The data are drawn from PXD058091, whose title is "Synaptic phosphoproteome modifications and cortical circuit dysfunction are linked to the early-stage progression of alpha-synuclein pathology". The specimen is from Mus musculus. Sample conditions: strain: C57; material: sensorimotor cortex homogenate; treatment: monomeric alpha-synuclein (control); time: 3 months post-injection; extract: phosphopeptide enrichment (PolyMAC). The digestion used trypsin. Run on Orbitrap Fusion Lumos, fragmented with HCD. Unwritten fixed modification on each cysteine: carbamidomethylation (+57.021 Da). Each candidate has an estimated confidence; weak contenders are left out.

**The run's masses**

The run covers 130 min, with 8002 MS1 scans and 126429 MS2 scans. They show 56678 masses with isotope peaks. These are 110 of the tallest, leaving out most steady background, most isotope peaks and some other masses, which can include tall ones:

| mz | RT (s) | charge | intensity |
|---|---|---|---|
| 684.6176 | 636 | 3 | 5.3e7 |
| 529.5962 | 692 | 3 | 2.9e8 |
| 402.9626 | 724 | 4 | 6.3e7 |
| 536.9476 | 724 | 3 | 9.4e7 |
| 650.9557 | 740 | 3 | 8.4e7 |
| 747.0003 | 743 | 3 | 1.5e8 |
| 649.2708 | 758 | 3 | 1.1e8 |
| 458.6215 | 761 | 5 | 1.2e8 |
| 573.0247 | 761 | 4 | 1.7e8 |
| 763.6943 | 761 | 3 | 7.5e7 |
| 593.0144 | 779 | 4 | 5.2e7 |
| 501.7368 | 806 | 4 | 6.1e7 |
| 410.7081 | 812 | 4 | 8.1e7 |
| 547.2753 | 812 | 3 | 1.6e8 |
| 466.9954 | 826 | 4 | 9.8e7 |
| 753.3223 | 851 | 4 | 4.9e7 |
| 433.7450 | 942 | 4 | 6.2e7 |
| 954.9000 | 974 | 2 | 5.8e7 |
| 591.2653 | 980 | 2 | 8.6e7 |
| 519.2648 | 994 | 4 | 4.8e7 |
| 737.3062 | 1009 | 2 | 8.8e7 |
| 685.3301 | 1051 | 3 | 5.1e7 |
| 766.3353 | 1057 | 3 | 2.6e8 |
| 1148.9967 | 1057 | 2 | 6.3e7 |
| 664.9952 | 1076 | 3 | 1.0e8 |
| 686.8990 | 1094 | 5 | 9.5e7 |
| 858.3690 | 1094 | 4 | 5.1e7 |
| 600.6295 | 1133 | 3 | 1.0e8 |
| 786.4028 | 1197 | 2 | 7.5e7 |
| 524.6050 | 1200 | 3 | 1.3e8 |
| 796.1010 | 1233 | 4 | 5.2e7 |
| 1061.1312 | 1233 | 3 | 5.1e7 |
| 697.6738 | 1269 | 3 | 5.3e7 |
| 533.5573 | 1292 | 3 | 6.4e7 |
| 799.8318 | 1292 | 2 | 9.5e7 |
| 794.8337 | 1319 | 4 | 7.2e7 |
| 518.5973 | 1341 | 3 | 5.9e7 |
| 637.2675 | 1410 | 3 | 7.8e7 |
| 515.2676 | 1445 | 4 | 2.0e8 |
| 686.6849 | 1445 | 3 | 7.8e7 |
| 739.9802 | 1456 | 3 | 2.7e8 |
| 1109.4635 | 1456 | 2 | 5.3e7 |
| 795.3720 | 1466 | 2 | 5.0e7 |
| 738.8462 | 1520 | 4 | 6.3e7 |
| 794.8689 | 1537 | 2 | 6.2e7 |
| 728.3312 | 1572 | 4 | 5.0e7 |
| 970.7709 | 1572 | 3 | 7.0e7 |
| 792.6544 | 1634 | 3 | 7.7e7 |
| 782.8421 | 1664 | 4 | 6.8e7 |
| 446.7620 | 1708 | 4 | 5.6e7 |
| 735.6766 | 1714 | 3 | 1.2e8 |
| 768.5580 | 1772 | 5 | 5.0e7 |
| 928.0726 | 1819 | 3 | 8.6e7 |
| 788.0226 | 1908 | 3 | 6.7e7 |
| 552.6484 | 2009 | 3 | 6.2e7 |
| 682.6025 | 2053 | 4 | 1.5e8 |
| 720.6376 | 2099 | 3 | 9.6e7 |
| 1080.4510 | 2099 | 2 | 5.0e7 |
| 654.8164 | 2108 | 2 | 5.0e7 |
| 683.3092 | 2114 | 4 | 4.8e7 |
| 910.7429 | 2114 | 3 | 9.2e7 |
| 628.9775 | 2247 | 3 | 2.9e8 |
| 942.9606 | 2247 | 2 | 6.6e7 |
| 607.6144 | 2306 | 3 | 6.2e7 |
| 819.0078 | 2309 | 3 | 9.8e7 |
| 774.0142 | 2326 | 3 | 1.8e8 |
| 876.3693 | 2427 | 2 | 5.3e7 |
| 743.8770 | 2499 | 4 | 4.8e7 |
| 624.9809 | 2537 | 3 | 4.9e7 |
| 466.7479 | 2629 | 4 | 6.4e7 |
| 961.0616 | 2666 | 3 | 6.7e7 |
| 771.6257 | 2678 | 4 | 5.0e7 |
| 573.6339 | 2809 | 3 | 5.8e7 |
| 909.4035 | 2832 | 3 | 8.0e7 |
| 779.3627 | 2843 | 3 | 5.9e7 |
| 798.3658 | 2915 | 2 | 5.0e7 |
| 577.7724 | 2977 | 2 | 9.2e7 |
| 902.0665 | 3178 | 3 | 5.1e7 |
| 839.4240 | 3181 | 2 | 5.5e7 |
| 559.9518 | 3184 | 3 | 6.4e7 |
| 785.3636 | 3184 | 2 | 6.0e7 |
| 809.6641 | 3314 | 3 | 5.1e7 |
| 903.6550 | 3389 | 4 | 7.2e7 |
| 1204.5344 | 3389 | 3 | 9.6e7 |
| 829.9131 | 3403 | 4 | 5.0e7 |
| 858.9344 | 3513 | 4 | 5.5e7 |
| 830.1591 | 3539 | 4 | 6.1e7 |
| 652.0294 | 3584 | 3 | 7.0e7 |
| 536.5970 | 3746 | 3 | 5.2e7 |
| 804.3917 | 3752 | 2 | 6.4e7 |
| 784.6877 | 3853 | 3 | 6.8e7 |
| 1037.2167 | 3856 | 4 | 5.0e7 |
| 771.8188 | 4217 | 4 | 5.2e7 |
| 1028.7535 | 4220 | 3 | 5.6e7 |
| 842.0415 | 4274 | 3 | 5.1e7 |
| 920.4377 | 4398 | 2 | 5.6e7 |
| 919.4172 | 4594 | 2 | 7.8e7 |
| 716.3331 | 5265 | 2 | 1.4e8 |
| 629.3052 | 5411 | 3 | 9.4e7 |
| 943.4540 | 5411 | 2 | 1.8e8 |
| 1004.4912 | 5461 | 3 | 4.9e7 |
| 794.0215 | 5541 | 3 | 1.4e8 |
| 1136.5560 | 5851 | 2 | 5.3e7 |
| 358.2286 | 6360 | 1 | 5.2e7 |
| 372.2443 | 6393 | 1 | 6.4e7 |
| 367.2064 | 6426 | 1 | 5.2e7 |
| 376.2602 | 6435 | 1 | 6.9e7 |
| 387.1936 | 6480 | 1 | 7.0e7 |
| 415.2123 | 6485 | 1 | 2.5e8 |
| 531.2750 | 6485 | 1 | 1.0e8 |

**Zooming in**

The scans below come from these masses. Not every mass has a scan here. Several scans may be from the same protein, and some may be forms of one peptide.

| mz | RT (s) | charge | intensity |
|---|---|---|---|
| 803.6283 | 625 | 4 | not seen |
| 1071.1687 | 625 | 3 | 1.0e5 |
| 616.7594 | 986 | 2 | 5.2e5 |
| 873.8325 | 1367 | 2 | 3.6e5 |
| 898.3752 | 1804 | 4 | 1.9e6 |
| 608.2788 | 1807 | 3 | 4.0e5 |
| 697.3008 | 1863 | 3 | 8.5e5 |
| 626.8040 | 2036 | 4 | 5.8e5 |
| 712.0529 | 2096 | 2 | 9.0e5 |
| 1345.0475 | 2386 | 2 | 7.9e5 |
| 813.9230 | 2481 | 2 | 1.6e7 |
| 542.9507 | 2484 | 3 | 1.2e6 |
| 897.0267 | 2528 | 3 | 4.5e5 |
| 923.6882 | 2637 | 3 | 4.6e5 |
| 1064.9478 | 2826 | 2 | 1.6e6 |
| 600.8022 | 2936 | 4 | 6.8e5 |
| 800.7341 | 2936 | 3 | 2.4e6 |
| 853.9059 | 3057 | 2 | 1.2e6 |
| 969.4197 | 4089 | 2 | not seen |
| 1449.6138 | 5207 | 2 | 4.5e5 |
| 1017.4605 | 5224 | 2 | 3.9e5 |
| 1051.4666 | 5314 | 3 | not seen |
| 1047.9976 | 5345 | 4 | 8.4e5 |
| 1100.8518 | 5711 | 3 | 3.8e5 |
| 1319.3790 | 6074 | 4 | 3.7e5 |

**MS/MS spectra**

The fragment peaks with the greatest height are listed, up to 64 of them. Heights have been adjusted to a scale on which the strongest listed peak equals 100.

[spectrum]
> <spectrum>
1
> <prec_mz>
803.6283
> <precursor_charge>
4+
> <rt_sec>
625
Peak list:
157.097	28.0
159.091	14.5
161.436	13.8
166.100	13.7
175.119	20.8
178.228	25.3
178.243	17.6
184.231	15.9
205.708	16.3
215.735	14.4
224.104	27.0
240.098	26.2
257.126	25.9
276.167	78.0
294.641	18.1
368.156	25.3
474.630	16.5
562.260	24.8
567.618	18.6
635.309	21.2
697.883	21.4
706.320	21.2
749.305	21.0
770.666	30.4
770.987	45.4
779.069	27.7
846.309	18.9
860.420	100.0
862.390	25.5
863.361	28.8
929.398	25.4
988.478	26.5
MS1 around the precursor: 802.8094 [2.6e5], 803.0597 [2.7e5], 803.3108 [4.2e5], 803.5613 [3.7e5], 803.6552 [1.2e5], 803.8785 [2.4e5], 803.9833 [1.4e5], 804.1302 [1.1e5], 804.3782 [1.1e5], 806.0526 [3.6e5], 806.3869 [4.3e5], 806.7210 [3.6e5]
Peak assignments: [(860.420, "y8"), (276.167, "y2"), (988.478, "y9"), (240.098, "b2-NH3"), (257.126, "b2"), (368.156, "b3-NH3"), (635.309, "y6"), (175.119, "y1")]
Candidate: QQQQQQQQQQSQQQSQQQQPQSSQGTR
P(correct): 60%
Not ruled out: none

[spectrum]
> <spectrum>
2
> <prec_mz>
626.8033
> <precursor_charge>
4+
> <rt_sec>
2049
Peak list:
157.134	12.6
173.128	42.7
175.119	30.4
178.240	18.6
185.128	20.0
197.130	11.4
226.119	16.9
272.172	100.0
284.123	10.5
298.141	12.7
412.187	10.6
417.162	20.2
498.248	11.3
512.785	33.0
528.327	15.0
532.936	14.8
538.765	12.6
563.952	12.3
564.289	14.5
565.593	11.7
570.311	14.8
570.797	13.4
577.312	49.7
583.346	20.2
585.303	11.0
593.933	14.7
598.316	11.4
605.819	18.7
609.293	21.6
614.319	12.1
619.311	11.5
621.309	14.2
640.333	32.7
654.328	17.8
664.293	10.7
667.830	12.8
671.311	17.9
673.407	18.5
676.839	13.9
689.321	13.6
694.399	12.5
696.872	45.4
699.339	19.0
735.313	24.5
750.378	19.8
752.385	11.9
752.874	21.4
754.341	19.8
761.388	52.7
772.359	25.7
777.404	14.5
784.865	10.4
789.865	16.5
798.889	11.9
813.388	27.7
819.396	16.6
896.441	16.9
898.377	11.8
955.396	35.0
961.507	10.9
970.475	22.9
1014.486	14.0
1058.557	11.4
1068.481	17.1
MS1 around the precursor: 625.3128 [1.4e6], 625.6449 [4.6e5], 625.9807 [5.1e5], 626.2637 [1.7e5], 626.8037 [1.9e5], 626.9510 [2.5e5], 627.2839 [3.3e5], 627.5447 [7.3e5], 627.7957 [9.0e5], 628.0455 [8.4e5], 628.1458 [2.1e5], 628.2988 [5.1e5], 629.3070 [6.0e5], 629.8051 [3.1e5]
Peak assignments: [(761.388, "y14-H3PO4++"), (696.872, "y13-H3PO4++"), (512.785, "y9++"), (640.333, "y12-H3PO4++"), (175.119, "y1"), (772.359, "b7"), (754.341, "b7-H2O"), (605.819, "y11++"), (671.311, "b6"), (564.289, "b10++"), (1014.486, "b9"), (689.321, "y12++")]
Candidate: RQEGAETLELS[Phospho]ADGRPVTTHTR
P(correct): 90%
Not ruled out: none

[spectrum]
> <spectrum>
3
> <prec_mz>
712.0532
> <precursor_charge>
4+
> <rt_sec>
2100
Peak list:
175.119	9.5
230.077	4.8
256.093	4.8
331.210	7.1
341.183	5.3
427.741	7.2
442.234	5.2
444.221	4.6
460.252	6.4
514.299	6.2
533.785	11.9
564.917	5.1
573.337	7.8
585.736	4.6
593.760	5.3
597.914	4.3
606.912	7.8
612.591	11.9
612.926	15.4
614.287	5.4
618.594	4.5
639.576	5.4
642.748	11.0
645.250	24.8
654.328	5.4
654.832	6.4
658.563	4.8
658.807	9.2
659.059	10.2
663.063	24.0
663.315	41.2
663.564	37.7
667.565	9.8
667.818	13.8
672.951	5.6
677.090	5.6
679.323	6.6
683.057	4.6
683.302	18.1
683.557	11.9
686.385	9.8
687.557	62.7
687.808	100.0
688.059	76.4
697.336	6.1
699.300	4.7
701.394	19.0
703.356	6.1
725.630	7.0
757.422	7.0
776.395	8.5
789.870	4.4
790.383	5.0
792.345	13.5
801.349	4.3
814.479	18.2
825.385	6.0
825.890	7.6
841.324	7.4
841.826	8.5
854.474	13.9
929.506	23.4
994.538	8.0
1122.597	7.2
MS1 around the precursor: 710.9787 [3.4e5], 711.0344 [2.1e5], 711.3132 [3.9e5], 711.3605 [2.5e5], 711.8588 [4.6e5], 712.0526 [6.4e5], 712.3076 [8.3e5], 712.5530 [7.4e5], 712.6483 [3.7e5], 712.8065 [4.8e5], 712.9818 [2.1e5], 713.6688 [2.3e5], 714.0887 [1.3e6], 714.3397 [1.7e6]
Peak assignments: [(687.808, "parent-H3PO4++++ 13C"), (688.059, "parent-H3PO4++++ 13C2"), (687.557, "parent-H3PO4++++"), (929.506, "y8"), (701.394, "y6"), (814.479, "y7"), (533.785, "y9++"), (642.748, "b11++"), (175.119, "y1"), (841.826, "b16-H3PO4++ 13C"), (573.337, "y5"), (841.324, "b16-H3PO4++"), (331.210, "y3"), (460.252, "y4"), (593.760, "b11-H3PO4++"), (444.221, "b4")]
Candidate: RTGESARS[Phospho]EDDAAS[Phospho]GEHDIQIEGVR
P(correct): 50%
Not ruled out: RTGES[Phospho]ARSEDDAAS[Phospho]GEHDIQIEGVR 45%
Positional isomers that this scan does not fully resolve.

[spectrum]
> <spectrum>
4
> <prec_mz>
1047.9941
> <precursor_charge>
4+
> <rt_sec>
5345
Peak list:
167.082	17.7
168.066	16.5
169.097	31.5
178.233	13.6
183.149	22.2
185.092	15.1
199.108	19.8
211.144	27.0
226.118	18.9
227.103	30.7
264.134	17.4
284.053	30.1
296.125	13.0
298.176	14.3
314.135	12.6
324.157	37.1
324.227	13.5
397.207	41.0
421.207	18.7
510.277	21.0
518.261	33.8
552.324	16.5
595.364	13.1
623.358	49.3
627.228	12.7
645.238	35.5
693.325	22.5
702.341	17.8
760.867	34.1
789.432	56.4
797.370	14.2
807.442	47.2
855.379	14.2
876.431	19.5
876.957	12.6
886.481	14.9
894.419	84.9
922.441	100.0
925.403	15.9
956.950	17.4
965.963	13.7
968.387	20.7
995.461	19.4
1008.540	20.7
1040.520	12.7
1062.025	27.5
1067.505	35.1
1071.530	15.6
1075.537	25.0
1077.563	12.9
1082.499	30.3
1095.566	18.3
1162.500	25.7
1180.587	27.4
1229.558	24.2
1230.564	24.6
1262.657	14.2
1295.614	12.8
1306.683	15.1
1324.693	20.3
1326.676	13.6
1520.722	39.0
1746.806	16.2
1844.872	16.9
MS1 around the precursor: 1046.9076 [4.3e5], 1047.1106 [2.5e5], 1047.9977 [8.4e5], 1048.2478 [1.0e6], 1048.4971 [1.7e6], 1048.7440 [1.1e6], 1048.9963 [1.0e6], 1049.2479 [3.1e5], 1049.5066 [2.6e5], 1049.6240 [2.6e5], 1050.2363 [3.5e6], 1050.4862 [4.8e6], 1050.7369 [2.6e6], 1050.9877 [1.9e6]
Peak assignments: [(922.441, "y16++"), (789.432, "b8-H2O"), (623.358, "b6"), (807.442, "b8"), (1520.722, "y13"), (324.157, "PPE internal"), (645.238, "PESSED internal"), (1067.505, "y9"), (760.867, "y13++"), (518.261, "PPPPE internal"), (169.097, "b2"), (1062.025, "y19-H3PO4++"), (1180.587, "y10"), (693.325, "y5"), (510.277, "b5"), (1324.693, "b13"), (421.207, "PPPE internal"), (956.950, "y17-H3PO4++"), (552.324, "PMPLL internal"), (1746.806, "y15"), (1306.683, "b13-H2O"), (886.481, "b9-H2O"), (298.176, "LPS internal"), (324.227, "PLL internal"), (595.364, "a6"), (296.125, "PES-H2O internal"), (1295.614, "y11"), (314.135, "PES internal")]
Candidate: APMPLLPSPPPPEPESSEDPIS[Phospho]PPEPQDLSSSICKEEK
P(correct): 80%
Not ruled out: none

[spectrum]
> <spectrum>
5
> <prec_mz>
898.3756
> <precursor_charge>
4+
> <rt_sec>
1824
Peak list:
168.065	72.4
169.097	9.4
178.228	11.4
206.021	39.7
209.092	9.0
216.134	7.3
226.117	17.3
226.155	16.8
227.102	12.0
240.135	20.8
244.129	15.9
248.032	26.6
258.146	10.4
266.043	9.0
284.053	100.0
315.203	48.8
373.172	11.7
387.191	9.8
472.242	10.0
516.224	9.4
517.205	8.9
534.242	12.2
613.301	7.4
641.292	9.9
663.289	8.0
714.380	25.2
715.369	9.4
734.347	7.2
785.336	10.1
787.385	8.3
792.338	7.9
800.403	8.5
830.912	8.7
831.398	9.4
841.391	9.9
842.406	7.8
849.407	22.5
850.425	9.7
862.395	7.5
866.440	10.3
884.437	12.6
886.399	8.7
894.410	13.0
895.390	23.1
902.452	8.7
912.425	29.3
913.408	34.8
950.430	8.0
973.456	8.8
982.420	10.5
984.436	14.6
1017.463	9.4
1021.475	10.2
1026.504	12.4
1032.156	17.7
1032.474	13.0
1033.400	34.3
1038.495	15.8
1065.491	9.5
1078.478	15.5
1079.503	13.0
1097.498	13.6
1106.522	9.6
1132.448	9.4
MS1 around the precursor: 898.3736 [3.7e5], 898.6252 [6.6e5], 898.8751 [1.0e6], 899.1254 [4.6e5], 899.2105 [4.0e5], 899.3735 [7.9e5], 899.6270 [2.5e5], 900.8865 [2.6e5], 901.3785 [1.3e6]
Peak assignments: no assignments
Candidate: not identified

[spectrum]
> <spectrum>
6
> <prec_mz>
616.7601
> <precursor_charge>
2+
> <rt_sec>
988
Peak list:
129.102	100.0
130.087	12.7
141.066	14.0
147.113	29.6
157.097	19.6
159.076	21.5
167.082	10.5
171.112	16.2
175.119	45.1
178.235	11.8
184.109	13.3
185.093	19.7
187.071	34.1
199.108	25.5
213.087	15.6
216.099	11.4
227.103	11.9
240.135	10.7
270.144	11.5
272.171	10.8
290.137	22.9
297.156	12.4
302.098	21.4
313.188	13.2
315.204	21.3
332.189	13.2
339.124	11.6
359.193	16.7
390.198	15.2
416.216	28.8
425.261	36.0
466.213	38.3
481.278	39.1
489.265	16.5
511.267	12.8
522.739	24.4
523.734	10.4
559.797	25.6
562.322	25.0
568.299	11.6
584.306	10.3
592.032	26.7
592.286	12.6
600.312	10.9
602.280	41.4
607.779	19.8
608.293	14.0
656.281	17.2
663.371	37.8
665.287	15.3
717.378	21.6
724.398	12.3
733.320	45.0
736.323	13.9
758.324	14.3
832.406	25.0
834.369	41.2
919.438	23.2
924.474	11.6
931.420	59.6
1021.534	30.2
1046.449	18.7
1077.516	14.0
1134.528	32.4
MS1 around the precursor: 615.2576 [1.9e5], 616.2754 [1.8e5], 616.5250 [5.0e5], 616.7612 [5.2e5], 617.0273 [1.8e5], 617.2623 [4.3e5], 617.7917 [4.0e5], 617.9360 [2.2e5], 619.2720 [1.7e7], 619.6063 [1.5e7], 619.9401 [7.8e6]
Peak assignments: [(129.102, "y1-H2O"), (931.420, "y9"), (733.320, "y7"), (602.280, "y6"), (834.369, "y8"), (466.213, "y9++"), (187.071, "b2"), (147.113, "y1"), (416.216, "y4"), (159.076, "a2"), (302.098, "b3"), (1046.449, "y10"), (359.193, "y3"), (130.087, "y1-NH3")]
Candidate: ADDPTMGEGPDK
P(correct): 99%
Not ruled out: none
Apparently also in the isolation window: VGGTSDVEVNEK, charge 2, m/z 617.30; its peaks: b2 157.097, y3 390.198, y4 489.265, y6 717.378, y7 832.406, y8 919.438, y11 1134.528

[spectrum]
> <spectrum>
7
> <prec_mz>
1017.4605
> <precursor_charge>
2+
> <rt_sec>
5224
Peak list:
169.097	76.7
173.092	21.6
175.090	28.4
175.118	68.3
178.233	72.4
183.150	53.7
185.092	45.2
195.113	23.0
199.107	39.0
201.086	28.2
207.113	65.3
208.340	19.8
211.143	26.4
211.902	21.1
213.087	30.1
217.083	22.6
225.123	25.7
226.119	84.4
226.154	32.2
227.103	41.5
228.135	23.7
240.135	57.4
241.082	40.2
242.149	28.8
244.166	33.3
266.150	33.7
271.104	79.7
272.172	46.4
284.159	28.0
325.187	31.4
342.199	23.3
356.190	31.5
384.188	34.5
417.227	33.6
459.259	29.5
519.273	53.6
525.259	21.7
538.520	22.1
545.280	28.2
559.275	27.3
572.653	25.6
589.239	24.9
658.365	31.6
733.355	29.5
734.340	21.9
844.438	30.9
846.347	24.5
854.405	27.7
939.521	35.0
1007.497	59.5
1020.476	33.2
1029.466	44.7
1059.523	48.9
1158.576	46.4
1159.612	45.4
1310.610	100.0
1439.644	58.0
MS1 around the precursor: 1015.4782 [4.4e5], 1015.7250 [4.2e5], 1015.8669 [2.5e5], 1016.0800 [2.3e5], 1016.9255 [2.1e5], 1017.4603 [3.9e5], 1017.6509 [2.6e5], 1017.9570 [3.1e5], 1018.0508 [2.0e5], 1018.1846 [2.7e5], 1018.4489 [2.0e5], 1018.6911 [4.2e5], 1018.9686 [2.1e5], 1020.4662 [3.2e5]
Peak assignments: [(1310.610, "y10"), (271.104, "b3-H3PO4"), (175.118, "y1"), (1007.497, "y7"), (1439.644, "y11"), (384.188, "b4-H3PO4"), (417.227, "y3"), (658.365, "y5"), (356.190, "LQN internal"), (844.438, "y6"), (545.280, "y4")]
Candidate: S[Phospho]NSLLESTDYWLQNQR
P(correct): 60%
Not ruled out: SNS[Phospho]LLESTDYWLQNQR 30%
Positional isomers that this scan does not fully resolve.

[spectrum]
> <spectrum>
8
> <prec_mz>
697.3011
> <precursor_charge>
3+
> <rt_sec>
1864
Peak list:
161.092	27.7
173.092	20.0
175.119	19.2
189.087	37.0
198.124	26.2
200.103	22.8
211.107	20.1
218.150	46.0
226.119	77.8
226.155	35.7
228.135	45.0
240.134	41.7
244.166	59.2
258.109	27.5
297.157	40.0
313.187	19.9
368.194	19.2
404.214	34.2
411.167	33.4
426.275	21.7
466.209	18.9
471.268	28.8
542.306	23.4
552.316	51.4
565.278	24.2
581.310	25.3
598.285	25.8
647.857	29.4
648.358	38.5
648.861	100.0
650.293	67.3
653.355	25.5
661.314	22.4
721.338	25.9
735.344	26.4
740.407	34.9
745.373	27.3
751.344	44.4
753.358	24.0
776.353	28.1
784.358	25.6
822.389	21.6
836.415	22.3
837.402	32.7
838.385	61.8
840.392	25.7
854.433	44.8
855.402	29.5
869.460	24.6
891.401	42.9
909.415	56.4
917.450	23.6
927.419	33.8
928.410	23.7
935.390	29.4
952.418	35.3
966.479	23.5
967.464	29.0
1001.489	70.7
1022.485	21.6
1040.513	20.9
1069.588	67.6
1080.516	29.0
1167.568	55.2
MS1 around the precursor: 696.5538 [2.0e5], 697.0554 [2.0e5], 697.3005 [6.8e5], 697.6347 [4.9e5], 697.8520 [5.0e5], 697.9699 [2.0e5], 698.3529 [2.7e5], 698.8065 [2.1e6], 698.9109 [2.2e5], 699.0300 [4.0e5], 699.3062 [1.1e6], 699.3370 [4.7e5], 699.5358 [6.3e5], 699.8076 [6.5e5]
Peak assignments: [(650.293, "y6-H3PO4"), (838.385, "y8-H3PO4"), (244.166, "y2"), (909.415, "b10-H2O"), (751.344, "y7-H3PO4"), (189.087, "b2"), (226.155, "y2-H2O"), (952.418, "y9-H3PO4"), (927.419, "b10"), (411.167, "y3"), (161.092, "a2"), (735.344, "b8-H2O"), (840.392, "b9"), (565.278, "PSHGSV internal"), (753.358, "b8"), (426.275, "y4-H3PO4"), (1022.485, "b11-H2O"), (822.389, "b9-H2O"), (1040.513, "b11"), (313.187, "y3-H3PO4"), (466.209, "PSHGS internal")]
Candidate: STPSHGSVSSLNSTGS[Phospho]LS[Phospho]PK
P(correct): 90%
Not ruled out: STPSHGSVSSLNST[Phospho]GSLS[Phospho]PK 5%
Positional isomers that this scan does not fully resolve.

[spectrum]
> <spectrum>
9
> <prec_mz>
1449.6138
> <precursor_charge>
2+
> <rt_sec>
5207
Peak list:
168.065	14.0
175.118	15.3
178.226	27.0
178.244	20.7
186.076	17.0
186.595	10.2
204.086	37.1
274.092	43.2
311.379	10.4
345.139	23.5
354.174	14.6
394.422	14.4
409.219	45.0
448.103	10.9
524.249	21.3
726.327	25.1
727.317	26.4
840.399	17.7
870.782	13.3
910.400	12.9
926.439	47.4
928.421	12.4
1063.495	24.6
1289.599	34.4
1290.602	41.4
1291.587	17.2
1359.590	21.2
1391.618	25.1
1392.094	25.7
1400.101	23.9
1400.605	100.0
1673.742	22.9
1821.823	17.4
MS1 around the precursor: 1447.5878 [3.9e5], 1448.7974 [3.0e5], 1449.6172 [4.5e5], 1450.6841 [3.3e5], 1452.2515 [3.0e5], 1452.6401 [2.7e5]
Peak assignments: no assignments
Candidate: unassigned

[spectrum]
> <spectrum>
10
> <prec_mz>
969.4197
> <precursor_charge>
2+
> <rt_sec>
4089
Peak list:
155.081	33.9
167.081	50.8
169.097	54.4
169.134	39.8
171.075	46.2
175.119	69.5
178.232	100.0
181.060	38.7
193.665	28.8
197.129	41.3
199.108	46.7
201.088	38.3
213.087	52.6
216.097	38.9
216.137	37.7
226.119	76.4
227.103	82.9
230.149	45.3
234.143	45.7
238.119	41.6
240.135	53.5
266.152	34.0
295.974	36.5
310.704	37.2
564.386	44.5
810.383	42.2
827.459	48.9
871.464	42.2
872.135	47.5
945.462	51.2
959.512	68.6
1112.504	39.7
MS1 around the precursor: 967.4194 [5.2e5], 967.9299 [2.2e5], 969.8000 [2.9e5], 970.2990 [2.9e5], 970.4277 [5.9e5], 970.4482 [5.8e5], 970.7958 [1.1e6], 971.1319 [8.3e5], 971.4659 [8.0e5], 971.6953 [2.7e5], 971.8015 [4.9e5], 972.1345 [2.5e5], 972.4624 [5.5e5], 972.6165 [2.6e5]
Peak assignments: no assignments
Candidate: unknown

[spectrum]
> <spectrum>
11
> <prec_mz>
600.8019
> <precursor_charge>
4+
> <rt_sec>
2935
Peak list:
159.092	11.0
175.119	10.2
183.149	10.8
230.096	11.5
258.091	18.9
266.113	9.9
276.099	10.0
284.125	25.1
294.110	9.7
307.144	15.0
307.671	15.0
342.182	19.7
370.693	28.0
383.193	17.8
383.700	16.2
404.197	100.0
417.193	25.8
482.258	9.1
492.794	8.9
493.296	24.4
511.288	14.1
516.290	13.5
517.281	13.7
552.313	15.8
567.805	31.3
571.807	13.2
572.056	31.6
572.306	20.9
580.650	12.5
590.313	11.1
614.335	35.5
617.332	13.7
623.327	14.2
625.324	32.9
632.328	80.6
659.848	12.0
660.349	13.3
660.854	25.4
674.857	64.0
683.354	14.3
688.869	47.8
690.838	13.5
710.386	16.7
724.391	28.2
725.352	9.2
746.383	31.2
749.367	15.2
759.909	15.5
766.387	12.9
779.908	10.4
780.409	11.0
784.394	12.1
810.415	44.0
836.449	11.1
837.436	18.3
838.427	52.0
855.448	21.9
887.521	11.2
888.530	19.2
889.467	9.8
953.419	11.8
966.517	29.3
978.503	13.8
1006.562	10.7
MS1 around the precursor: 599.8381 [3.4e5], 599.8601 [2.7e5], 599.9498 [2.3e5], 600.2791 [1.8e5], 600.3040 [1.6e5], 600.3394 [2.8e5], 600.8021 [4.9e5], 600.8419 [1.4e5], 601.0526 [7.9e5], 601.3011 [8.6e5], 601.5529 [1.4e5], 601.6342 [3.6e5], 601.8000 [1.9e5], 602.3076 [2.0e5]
Peak assignments: [(404.197, "y3"), (674.857, "b13++"), (838.427, "b8"), (614.335, "y5"), (625.324, "b12++"), (966.517, "b9"), (724.391, "b14++"), (417.193, "b3"), (284.125, "PGE internal"), (855.448, "y8-H3PO4"), (342.182, "y6-H3PO4++"), (383.193, "PGEV internal"), (759.909, "b15++"), (307.144, "y2"), (307.671, "y5++"), (683.354, "y6-H3PO4"), (517.281, "y4"), (953.419, "y8"), (266.113, "PGE-H2O internal"), (482.258, "PGEVV internal")]
Candidate: MERPGPGIKPGEVVATS[Phospho]PLPCK
P(correct): 98%
Not ruled out: none

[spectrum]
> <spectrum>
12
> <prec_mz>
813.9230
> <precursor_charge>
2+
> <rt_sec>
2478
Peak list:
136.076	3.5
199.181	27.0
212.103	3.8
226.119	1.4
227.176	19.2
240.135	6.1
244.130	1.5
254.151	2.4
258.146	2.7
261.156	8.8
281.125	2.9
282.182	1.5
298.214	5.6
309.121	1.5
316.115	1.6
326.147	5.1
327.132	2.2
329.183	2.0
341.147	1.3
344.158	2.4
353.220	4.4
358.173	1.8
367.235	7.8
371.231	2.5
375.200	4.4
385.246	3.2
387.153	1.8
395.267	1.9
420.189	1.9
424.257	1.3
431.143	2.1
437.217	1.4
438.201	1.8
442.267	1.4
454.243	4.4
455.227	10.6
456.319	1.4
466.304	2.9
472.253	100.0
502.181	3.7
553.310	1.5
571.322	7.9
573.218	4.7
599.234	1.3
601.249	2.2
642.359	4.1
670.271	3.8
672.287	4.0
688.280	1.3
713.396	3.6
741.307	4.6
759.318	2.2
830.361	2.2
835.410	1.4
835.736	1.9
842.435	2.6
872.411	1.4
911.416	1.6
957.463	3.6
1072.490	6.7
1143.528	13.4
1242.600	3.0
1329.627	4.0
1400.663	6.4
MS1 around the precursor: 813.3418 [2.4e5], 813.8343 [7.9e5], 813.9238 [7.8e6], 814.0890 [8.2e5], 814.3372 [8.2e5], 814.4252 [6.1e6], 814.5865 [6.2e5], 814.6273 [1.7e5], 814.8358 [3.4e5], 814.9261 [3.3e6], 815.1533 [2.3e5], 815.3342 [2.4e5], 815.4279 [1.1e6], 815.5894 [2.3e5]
Peak assignments: [(472.253, "y4"), (199.181, "a2"), (227.176, "b2"), (1143.528, "y11"), (455.227, "y4-NH3"), (261.156, "y2"), (571.322, "y5"), (367.235, "b4-H2O"), (1072.490, "y10"), (1400.663, "y14"), (240.135, "ASV-H2O internal"), (298.214, "b3"), (326.147, "PNN internal"), (375.200, "y3"), (454.243, "y4-H2O"), (642.359, "y6"), (1329.627, "y13"), (212.103, "PN internal"), (957.463, "y9"), (713.396, "y7"), (385.246, "b4"), (1242.600, "y12"), (466.304, "b5-H2O"), (258.146, "ASV internal"), (842.435, "y8"), (371.231, "IASV internal"), (431.143, "ADDE internal"), (329.183, "ASVA internal"), (358.173, "y3-NH3"), (387.153, "DEAA internal"), (316.115, "DEA internal"), (244.130, "y2-NH3")]
Candidate: LIASVADDEAAVPNNK
P(correct): 99%
Not ruled out: none

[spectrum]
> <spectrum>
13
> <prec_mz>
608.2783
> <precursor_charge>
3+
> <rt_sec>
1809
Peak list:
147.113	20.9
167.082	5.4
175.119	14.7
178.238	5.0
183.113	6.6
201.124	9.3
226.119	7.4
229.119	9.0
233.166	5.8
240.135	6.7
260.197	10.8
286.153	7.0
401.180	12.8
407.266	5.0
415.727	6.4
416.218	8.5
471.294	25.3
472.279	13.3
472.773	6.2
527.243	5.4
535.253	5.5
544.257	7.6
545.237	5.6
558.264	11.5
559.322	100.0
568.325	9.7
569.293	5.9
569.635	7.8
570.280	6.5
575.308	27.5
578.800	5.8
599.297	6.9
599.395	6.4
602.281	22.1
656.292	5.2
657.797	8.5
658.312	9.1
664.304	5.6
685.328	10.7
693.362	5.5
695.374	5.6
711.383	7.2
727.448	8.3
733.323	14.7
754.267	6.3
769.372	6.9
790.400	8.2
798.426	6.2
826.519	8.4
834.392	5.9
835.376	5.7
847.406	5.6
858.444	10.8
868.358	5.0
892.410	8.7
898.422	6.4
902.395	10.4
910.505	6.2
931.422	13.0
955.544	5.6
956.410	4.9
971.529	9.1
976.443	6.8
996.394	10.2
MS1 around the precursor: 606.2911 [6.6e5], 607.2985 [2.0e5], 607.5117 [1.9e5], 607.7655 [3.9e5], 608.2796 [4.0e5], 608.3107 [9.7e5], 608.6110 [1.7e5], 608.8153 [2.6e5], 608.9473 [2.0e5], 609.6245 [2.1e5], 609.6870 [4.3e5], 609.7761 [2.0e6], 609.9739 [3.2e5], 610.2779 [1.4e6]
Compared with scan 6, the neutral mass is about 590.31 Da heavier. The peaks in common include that scan's y1, y4, y6, y7 and y9. Shifted by that mass: that scan's b3 to 892.410 (b8 here).
Peak assignments: [(602.281, "y6"), (147.113, "y1"), (733.323, "y7"), (931.422, "y9"), (201.124, "a2"), (229.119, "b2"), (892.410, "b8"), (416.218, "y4"), (527.243, "y5-H2O")]
Candidate: LDAYKADDPTMGEGPDK
P(correct): 90%
Not ruled out: none

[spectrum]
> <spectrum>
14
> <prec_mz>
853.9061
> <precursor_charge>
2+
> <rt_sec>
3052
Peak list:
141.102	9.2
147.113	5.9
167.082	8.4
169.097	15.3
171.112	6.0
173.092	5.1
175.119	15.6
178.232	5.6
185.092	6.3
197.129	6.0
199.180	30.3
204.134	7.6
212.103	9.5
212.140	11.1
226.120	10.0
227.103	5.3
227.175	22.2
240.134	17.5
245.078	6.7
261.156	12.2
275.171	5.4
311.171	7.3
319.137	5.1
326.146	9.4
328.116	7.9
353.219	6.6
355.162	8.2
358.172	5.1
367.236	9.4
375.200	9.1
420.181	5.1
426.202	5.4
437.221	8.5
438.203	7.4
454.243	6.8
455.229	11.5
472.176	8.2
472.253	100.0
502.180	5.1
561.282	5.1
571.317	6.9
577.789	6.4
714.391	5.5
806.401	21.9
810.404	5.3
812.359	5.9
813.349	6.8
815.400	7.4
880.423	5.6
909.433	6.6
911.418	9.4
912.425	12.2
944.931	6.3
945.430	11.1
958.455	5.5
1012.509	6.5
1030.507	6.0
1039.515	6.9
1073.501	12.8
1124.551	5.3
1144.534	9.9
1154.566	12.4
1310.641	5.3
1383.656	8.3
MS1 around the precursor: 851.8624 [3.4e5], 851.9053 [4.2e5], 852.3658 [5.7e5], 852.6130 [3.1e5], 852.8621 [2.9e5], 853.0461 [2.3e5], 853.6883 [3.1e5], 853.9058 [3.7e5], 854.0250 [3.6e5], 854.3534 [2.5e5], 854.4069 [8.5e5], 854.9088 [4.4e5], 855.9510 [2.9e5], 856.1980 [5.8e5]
Relative to scan 12, this peptide measures about 79.97 Da heavier. The peaks in common include scan 12's b2, y2, y3, y4 and y5.
Peak assignments: [(472.253, "y4"), (199.180, "a2"), (227.175, "b2"), (261.156, "y2"), (455.229, "y4-NH3"), (367.236, "b4-H3PO4"), (326.146, "PNN internal"), (375.200, "y3"), (311.171, "VPN internal"), (571.317, "y5"), (454.243, "y4-H2O"), (147.113, "y1"), (358.172, "y3-NH3")]
Candidate: LIAS[Phospho]VADDEAAVPNNK
P(correct): 90%
Not ruled out: none

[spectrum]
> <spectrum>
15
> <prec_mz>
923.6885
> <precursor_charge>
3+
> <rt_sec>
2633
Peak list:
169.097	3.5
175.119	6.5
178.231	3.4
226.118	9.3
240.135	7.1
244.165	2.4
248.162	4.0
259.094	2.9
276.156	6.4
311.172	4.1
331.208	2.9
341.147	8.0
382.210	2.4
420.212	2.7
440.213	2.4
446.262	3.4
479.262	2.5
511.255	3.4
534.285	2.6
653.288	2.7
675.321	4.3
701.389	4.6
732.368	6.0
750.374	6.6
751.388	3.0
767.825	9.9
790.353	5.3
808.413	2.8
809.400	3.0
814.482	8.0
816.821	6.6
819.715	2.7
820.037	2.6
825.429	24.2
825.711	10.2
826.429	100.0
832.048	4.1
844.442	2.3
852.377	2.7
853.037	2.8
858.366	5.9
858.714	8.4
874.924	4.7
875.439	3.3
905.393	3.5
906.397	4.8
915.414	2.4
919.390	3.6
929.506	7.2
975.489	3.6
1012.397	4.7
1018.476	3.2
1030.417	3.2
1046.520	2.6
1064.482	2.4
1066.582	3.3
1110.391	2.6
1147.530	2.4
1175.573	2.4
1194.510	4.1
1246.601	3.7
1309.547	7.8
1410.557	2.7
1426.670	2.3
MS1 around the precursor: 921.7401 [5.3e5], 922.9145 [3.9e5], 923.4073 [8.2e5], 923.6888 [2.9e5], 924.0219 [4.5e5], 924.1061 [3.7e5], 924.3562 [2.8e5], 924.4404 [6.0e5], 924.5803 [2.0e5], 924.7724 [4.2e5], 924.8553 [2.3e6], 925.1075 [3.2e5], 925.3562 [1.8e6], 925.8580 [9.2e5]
Peak assignments: [(814.482, "y7"), (929.506, "y8"), (175.119, "y1"), (732.368, "y14-H3PO4++"), (701.389, "y6"), (1066.582, "y9"), (331.208, "y3"), (1110.391, "b10-H3PO4")]
Candidate: T[Phospho]GESARS[Phospho]EDDAAS[Phospho]GEHDIQIEGVR
P(correct): 35%
Not ruled out: T[Phospho]GES[Phospho]ARSEDDAAS[Phospho]GEHDIQIEGVR 30%; TGES[Phospho]ARS[Phospho]EDDAAS[Phospho]GEHDIQIEGVR 15%
Positional isomers that this scan does not fully resolve.

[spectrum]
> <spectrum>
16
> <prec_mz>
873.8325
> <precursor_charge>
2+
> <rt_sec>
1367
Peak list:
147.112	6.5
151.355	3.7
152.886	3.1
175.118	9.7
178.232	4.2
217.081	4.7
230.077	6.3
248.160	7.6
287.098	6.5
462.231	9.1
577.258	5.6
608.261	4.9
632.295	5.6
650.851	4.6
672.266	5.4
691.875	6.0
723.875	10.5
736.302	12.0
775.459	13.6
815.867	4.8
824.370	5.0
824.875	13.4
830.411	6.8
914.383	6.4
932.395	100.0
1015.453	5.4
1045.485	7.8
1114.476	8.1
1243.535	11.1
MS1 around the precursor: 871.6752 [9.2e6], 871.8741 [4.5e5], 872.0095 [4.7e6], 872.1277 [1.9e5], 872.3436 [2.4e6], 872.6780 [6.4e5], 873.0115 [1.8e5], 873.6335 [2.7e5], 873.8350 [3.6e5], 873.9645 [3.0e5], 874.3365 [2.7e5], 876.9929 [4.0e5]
Peak assignments: [(932.395, "y8"), (1243.535, "y11-H3PO4"), (175.118, "y1"), (462.231, "y4"), (1045.485, "y9"), (914.383, "y8-H2O"), (577.258, "y5"), (217.081, "SE internal")]
Candidate: ASSCES[Phospho]IPEEDSEAR
P(correct): 65%
Not ruled out: AS[Phospho]SCESIPEEDSEAR 15%; ASS[Phospho]CESIPEEDSEAR 10%
Positional isomers that this scan does not fully resolve.

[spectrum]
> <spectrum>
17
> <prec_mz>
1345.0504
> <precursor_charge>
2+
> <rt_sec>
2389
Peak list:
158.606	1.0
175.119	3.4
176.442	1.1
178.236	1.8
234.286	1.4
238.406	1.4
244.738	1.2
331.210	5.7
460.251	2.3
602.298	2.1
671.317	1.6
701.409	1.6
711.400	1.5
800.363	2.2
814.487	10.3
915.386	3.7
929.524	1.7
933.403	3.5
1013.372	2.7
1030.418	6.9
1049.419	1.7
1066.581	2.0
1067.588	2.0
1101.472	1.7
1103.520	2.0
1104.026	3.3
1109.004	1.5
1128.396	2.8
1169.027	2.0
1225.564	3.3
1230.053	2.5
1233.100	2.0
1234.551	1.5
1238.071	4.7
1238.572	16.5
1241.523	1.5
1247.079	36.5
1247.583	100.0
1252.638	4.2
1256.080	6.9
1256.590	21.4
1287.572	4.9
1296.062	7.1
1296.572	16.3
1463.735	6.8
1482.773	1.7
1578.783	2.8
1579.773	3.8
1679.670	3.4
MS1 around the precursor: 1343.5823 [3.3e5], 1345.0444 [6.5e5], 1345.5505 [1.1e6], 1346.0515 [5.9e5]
Peak assignments: [(1296.572, "parent-H3PO4++ 13C"), (814.487, "y7"), (1296.062, "parent-H3PO4++"), (1030.418, "b10-H3PO4"), (1463.735, "y14-H3PO4"), (331.210, "y3"), (1252.638, "y11"), (915.386, "b9-H3PO4"), (175.119, "y1"), (1128.396, "b10"), (1578.783, "y15-H3PO4"), (1013.372, "b9"), (460.251, "y4"), (800.363, "b8-H3PO4"), (602.298, "b6"), (1067.588, "y9 13C"), (1066.581, "y9"), (1101.472, "b11-H3PO4"), (929.524, "y8"), (671.317, "b7-H3PO4"), (701.409, "y6"), (1109.004, "y20-H3PO4++")]
Candidate: TGESARS[Phospho]EDDAAS[Phospho]GEHDIQIEGVR
P(correct): 90%
Not ruled out: T[Phospho]GESARSEDDAAS[Phospho]GEHDIQIEGVR 5%
Positional isomers that this scan does not fully resolve.

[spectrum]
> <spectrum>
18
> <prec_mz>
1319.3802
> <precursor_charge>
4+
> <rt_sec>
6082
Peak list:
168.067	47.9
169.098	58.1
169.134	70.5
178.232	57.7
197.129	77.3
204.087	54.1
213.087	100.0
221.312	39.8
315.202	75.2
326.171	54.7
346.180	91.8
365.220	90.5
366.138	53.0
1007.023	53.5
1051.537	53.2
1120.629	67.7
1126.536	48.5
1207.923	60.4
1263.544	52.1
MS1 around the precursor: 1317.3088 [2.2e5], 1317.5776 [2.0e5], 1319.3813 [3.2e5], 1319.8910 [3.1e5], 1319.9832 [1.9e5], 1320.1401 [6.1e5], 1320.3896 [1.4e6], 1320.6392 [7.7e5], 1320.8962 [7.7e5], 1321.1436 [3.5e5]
Peak assignments: no assignments
Candidate: unidentified

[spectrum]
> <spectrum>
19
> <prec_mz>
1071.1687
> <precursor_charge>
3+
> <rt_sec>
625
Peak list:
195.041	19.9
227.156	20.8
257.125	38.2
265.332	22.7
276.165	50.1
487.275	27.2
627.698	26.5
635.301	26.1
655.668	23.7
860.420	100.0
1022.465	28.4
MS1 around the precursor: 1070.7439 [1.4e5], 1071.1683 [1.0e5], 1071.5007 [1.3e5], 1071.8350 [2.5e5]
Peak assignments: [(860.420, "y8"), (276.165, "y2"), (257.125, "b2"), (635.301, "y6")]
Candidate: QQQQQQQQQQSQQQSQQQQPQSSQGTR
P(correct): 60%
Not ruled out: none

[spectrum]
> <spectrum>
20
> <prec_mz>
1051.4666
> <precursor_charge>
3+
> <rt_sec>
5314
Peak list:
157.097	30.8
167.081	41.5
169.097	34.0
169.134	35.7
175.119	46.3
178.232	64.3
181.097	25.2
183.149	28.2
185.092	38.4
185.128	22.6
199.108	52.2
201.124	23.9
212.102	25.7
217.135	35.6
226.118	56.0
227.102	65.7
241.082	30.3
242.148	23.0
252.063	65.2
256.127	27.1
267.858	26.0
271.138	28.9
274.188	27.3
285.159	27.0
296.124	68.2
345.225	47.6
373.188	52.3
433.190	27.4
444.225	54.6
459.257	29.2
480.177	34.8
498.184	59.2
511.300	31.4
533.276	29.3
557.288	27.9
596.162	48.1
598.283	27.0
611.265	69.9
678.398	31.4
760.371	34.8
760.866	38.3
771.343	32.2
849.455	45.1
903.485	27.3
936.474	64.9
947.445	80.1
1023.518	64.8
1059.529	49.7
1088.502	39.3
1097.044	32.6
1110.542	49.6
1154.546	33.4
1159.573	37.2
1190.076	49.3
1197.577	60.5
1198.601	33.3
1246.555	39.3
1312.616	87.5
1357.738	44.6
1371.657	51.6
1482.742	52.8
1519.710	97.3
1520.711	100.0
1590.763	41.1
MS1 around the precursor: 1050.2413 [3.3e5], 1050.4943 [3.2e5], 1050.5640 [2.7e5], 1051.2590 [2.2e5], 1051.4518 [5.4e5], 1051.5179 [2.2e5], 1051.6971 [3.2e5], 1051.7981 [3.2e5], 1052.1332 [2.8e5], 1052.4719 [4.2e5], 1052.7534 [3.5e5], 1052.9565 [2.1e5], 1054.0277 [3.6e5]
Peak assignments: [(1312.616, "y13"), (611.265, "b6-H3PO4"), (936.474, "y9"), (1023.518, "y10"), (1197.577, "y12"), (498.184, "b5-H3PO4"), (444.225, "PFQA internal"), (1482.742, "y15"), (373.188, "PFQ internal"), (1110.542, "y11"), (596.162, "b5"), (345.225, "y3"), (175.119, "y1"), (849.455, "y8"), (678.398, "y6"), (271.138, "QAA internal")]
Candidate: SDS[Phospho]PEIPFQAATGSSDGLDSSSSGNSFVGLR
P(correct): 75%
Not ruled out: S[Phospho]DSPEIPFQAATGSSDGLDSSSSGNSFVGLR 15%
Positional isomers that this scan does not fully resolve.

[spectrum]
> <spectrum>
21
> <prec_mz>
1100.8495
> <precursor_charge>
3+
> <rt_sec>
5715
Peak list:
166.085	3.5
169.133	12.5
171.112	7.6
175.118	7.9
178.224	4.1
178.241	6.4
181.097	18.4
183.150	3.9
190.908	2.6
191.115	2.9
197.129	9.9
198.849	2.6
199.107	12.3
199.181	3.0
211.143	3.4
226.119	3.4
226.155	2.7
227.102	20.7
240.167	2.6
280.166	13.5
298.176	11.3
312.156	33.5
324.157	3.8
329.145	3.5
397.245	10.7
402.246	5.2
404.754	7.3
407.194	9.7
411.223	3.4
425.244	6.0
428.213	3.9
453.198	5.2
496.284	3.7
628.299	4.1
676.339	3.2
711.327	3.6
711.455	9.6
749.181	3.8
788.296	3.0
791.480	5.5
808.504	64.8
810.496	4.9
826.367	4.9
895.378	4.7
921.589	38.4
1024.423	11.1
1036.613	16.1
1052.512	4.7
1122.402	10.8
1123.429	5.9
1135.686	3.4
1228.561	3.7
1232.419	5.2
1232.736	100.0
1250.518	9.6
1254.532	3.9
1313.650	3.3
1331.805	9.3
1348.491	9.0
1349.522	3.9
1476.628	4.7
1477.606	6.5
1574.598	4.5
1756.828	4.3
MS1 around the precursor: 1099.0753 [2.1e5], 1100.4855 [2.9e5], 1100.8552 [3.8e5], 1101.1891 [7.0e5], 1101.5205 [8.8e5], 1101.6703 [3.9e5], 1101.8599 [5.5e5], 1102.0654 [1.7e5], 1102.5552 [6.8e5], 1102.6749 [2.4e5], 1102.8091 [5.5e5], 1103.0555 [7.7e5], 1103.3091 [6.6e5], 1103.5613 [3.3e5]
Peak assignments: [(1232.736, "y11"), (808.504, "y7"), (921.589, "y8"), (312.156, "PVD internal"), (227.102, "EP internal"), (181.097, "PT-H2O internal"), (1036.613, "y9"), (280.166, "PTV-H2O internal"), (169.133, "VP-CO internal"), (199.107, "PT internal"), (298.176, "PTV internal"), (1122.402, "b11-H3PO4"), (397.245, "PTVV internal"), (197.129, "VP internal"), (711.455, "y6"), (1331.805, "y12"), (1348.491, "b13-H3PO4"), (175.118, "y1"), (171.112, "b2"), (404.754, "y7++"), (791.480, "y7-NH3"), (402.246, "y3"), (453.198, "EPEP internal"), (826.367, "b9-H3PO4"), (1574.598, "b15-H3PO4"), (628.299, "b7"), (183.150, "LP-CO internal"), (428.213, "b5"), (324.157, "PEP internal"), (711.327, "b8-H3PO4"), (329.145, "AGEA internal"), (411.223, "VPVD internal"), (211.143, "LP internal"), (1135.686, "y10")]
Candidate: VAGEAAET[Phospho]DS[Phospho]EPEPEPTVVPVDLPPLVVQR
P(correct): 75%
Not ruled out: VAGEAAETDS[Phospho]EPEPEPT[Phospho]VVPVDLPPLVVQR 15%; VAGEAAET[Phospho]DSEPEPEPT[Phospho]VVPVDLPPLVVQR 10%
Positional isomers that this scan does not fully resolve.

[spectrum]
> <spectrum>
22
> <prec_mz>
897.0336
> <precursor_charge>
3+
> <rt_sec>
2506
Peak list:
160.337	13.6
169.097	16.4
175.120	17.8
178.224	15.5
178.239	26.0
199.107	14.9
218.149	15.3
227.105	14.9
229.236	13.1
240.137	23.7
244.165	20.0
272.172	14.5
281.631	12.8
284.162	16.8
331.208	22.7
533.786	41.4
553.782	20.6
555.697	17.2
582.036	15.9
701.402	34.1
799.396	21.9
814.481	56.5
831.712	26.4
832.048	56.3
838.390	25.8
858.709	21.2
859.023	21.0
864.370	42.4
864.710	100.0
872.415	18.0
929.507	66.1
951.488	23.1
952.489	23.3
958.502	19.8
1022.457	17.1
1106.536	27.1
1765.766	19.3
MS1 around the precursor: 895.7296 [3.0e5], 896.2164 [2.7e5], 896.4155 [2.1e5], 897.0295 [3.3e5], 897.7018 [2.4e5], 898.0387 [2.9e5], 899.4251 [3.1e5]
Peak assignments: [(864.710, "parent-H3PO4+++ 13C"), (929.507, "y8"), (814.481, "y7"), (864.370, "parent-H3PO4+++"), (533.786, "y9++"), (701.402, "y6"), (331.208, "y3"), (175.120, "y1"), (555.697, "b10-H3PO4++")]
Candidate: T[Phospho]GESARS[Phospho]EDDAASGEHDIQIEGVR
P(correct): 30%
Not ruled out: T[Phospho]GES[Phospho]ARSEDDAASGEHDIQIEGVR 25%; TGES[Phospho]ARS[Phospho]EDDAASGEHDIQIEGVR 20%; T[Phospho]GESARSEDDAAS[Phospho]GEHDIQIEGVR 5%
Positional isomers that this scan does not fully resolve.

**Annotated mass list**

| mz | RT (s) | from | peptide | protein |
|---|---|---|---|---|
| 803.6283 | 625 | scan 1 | QQQQQQQQQQSQQQSQQQQPQSSQGTR (uncertain) | Zmynd8, if the peptide is right |
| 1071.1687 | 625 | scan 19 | QQQQQQQQQQSQQQSQQQQPQSSQGTR (uncertain) | Zmynd8, if the peptide is right |
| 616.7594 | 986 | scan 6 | ADDPTMGEGPDK | Stxbp1 |
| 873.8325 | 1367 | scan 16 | ASSCES[Phospho]IPEEDSEAR (site uncertain) | Sphkap |
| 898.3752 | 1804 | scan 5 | unknown | - |
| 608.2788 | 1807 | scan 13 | LDAYKADDPTMGEGPDK | Stxbp1 |
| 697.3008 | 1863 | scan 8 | STPSHGSVSSLNSTGS[Phospho]LS[Phospho]PK (site uncertain) | Eps15l1 |
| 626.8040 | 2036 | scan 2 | RQEGAETLELS[Phospho]ADGRPVTTHTR | Slc17a7 |
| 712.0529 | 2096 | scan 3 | RTGESARS[Phospho]EDDAAS[Phospho]GEHDIQIEGVR (site uncertain) | Svop |
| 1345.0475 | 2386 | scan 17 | TGESARS[Phospho]EDDAAS[Phospho]GEHDIQIEGVR (site uncertain) | Svop |
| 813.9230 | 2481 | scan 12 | LIASVADDEAAVPNNK | Ldhb |
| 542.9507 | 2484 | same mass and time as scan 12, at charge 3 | LIASVADDEAAVPNNK | Ldhb |
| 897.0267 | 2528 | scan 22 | T[Phospho]GESARS[Phospho]EDDAASGEHDIQIEGVR (only a guess) | Svop, if the peptide is right |
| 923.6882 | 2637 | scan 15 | T[Phospho]GESARS[Phospho]EDDAAS[Phospho]GEHDIQIEGVR (site uncertain) | Svop |
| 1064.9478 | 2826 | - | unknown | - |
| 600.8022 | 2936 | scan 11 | MERPGPGIKPGEVVATS[Phospho]PLPCK | Isyna1 |
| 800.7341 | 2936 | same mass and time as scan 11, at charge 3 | MERPGPGIKPGEVVATS[Phospho]PLPCK | Isyna1 |
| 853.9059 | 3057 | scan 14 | LIAS[Phospho]VADDEAAVPNNK | Ldhb |
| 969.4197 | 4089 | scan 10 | unknown | - |
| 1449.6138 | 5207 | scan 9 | unknown | - |
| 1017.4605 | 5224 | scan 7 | S[Phospho]NSLLESTDYWLQNQR (site uncertain) | Sphkap |
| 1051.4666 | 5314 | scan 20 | SDS[Phospho]PEIPFQAATGSSDGLDSSSSGNSFVGLR (site uncertain) | Tp53bp1 |
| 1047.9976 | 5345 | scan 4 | APMPLLPSPPPPEPESSEDPIS[Phospho]PPEPQDLSSSICKEEK (uncertain) | Mecp2, if the peptide is right |
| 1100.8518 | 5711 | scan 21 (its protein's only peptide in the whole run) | VAGEAAET[Phospho]DS[Phospho]EPEPEPTVVPVDLPPLVVQR (site uncertain) | Bloc1s3 (rests on one peptide) |
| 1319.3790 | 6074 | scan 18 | unknown | - |

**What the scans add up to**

- Scans 3, 15 and 17: 2 peptides of Synaptic vesicle 2-related protein (Svop, Q8BFT9). These scans cover residues 18-42 of its 548 residues. Scan 22 may belong here too.
- Scans 6 and 13: 2 peptides of Syntaxin-binding protein 1 (Stxbp1, O08599). These scans cover residues 209-225 of its 594 residues.
- Scans 7 and 16: 2 peptides of A-kinase anchor protein SPHKAP (Sphkap, Q6NSW3). These scans cover residues 48-63 and 1065-1079 of its 1687 residues.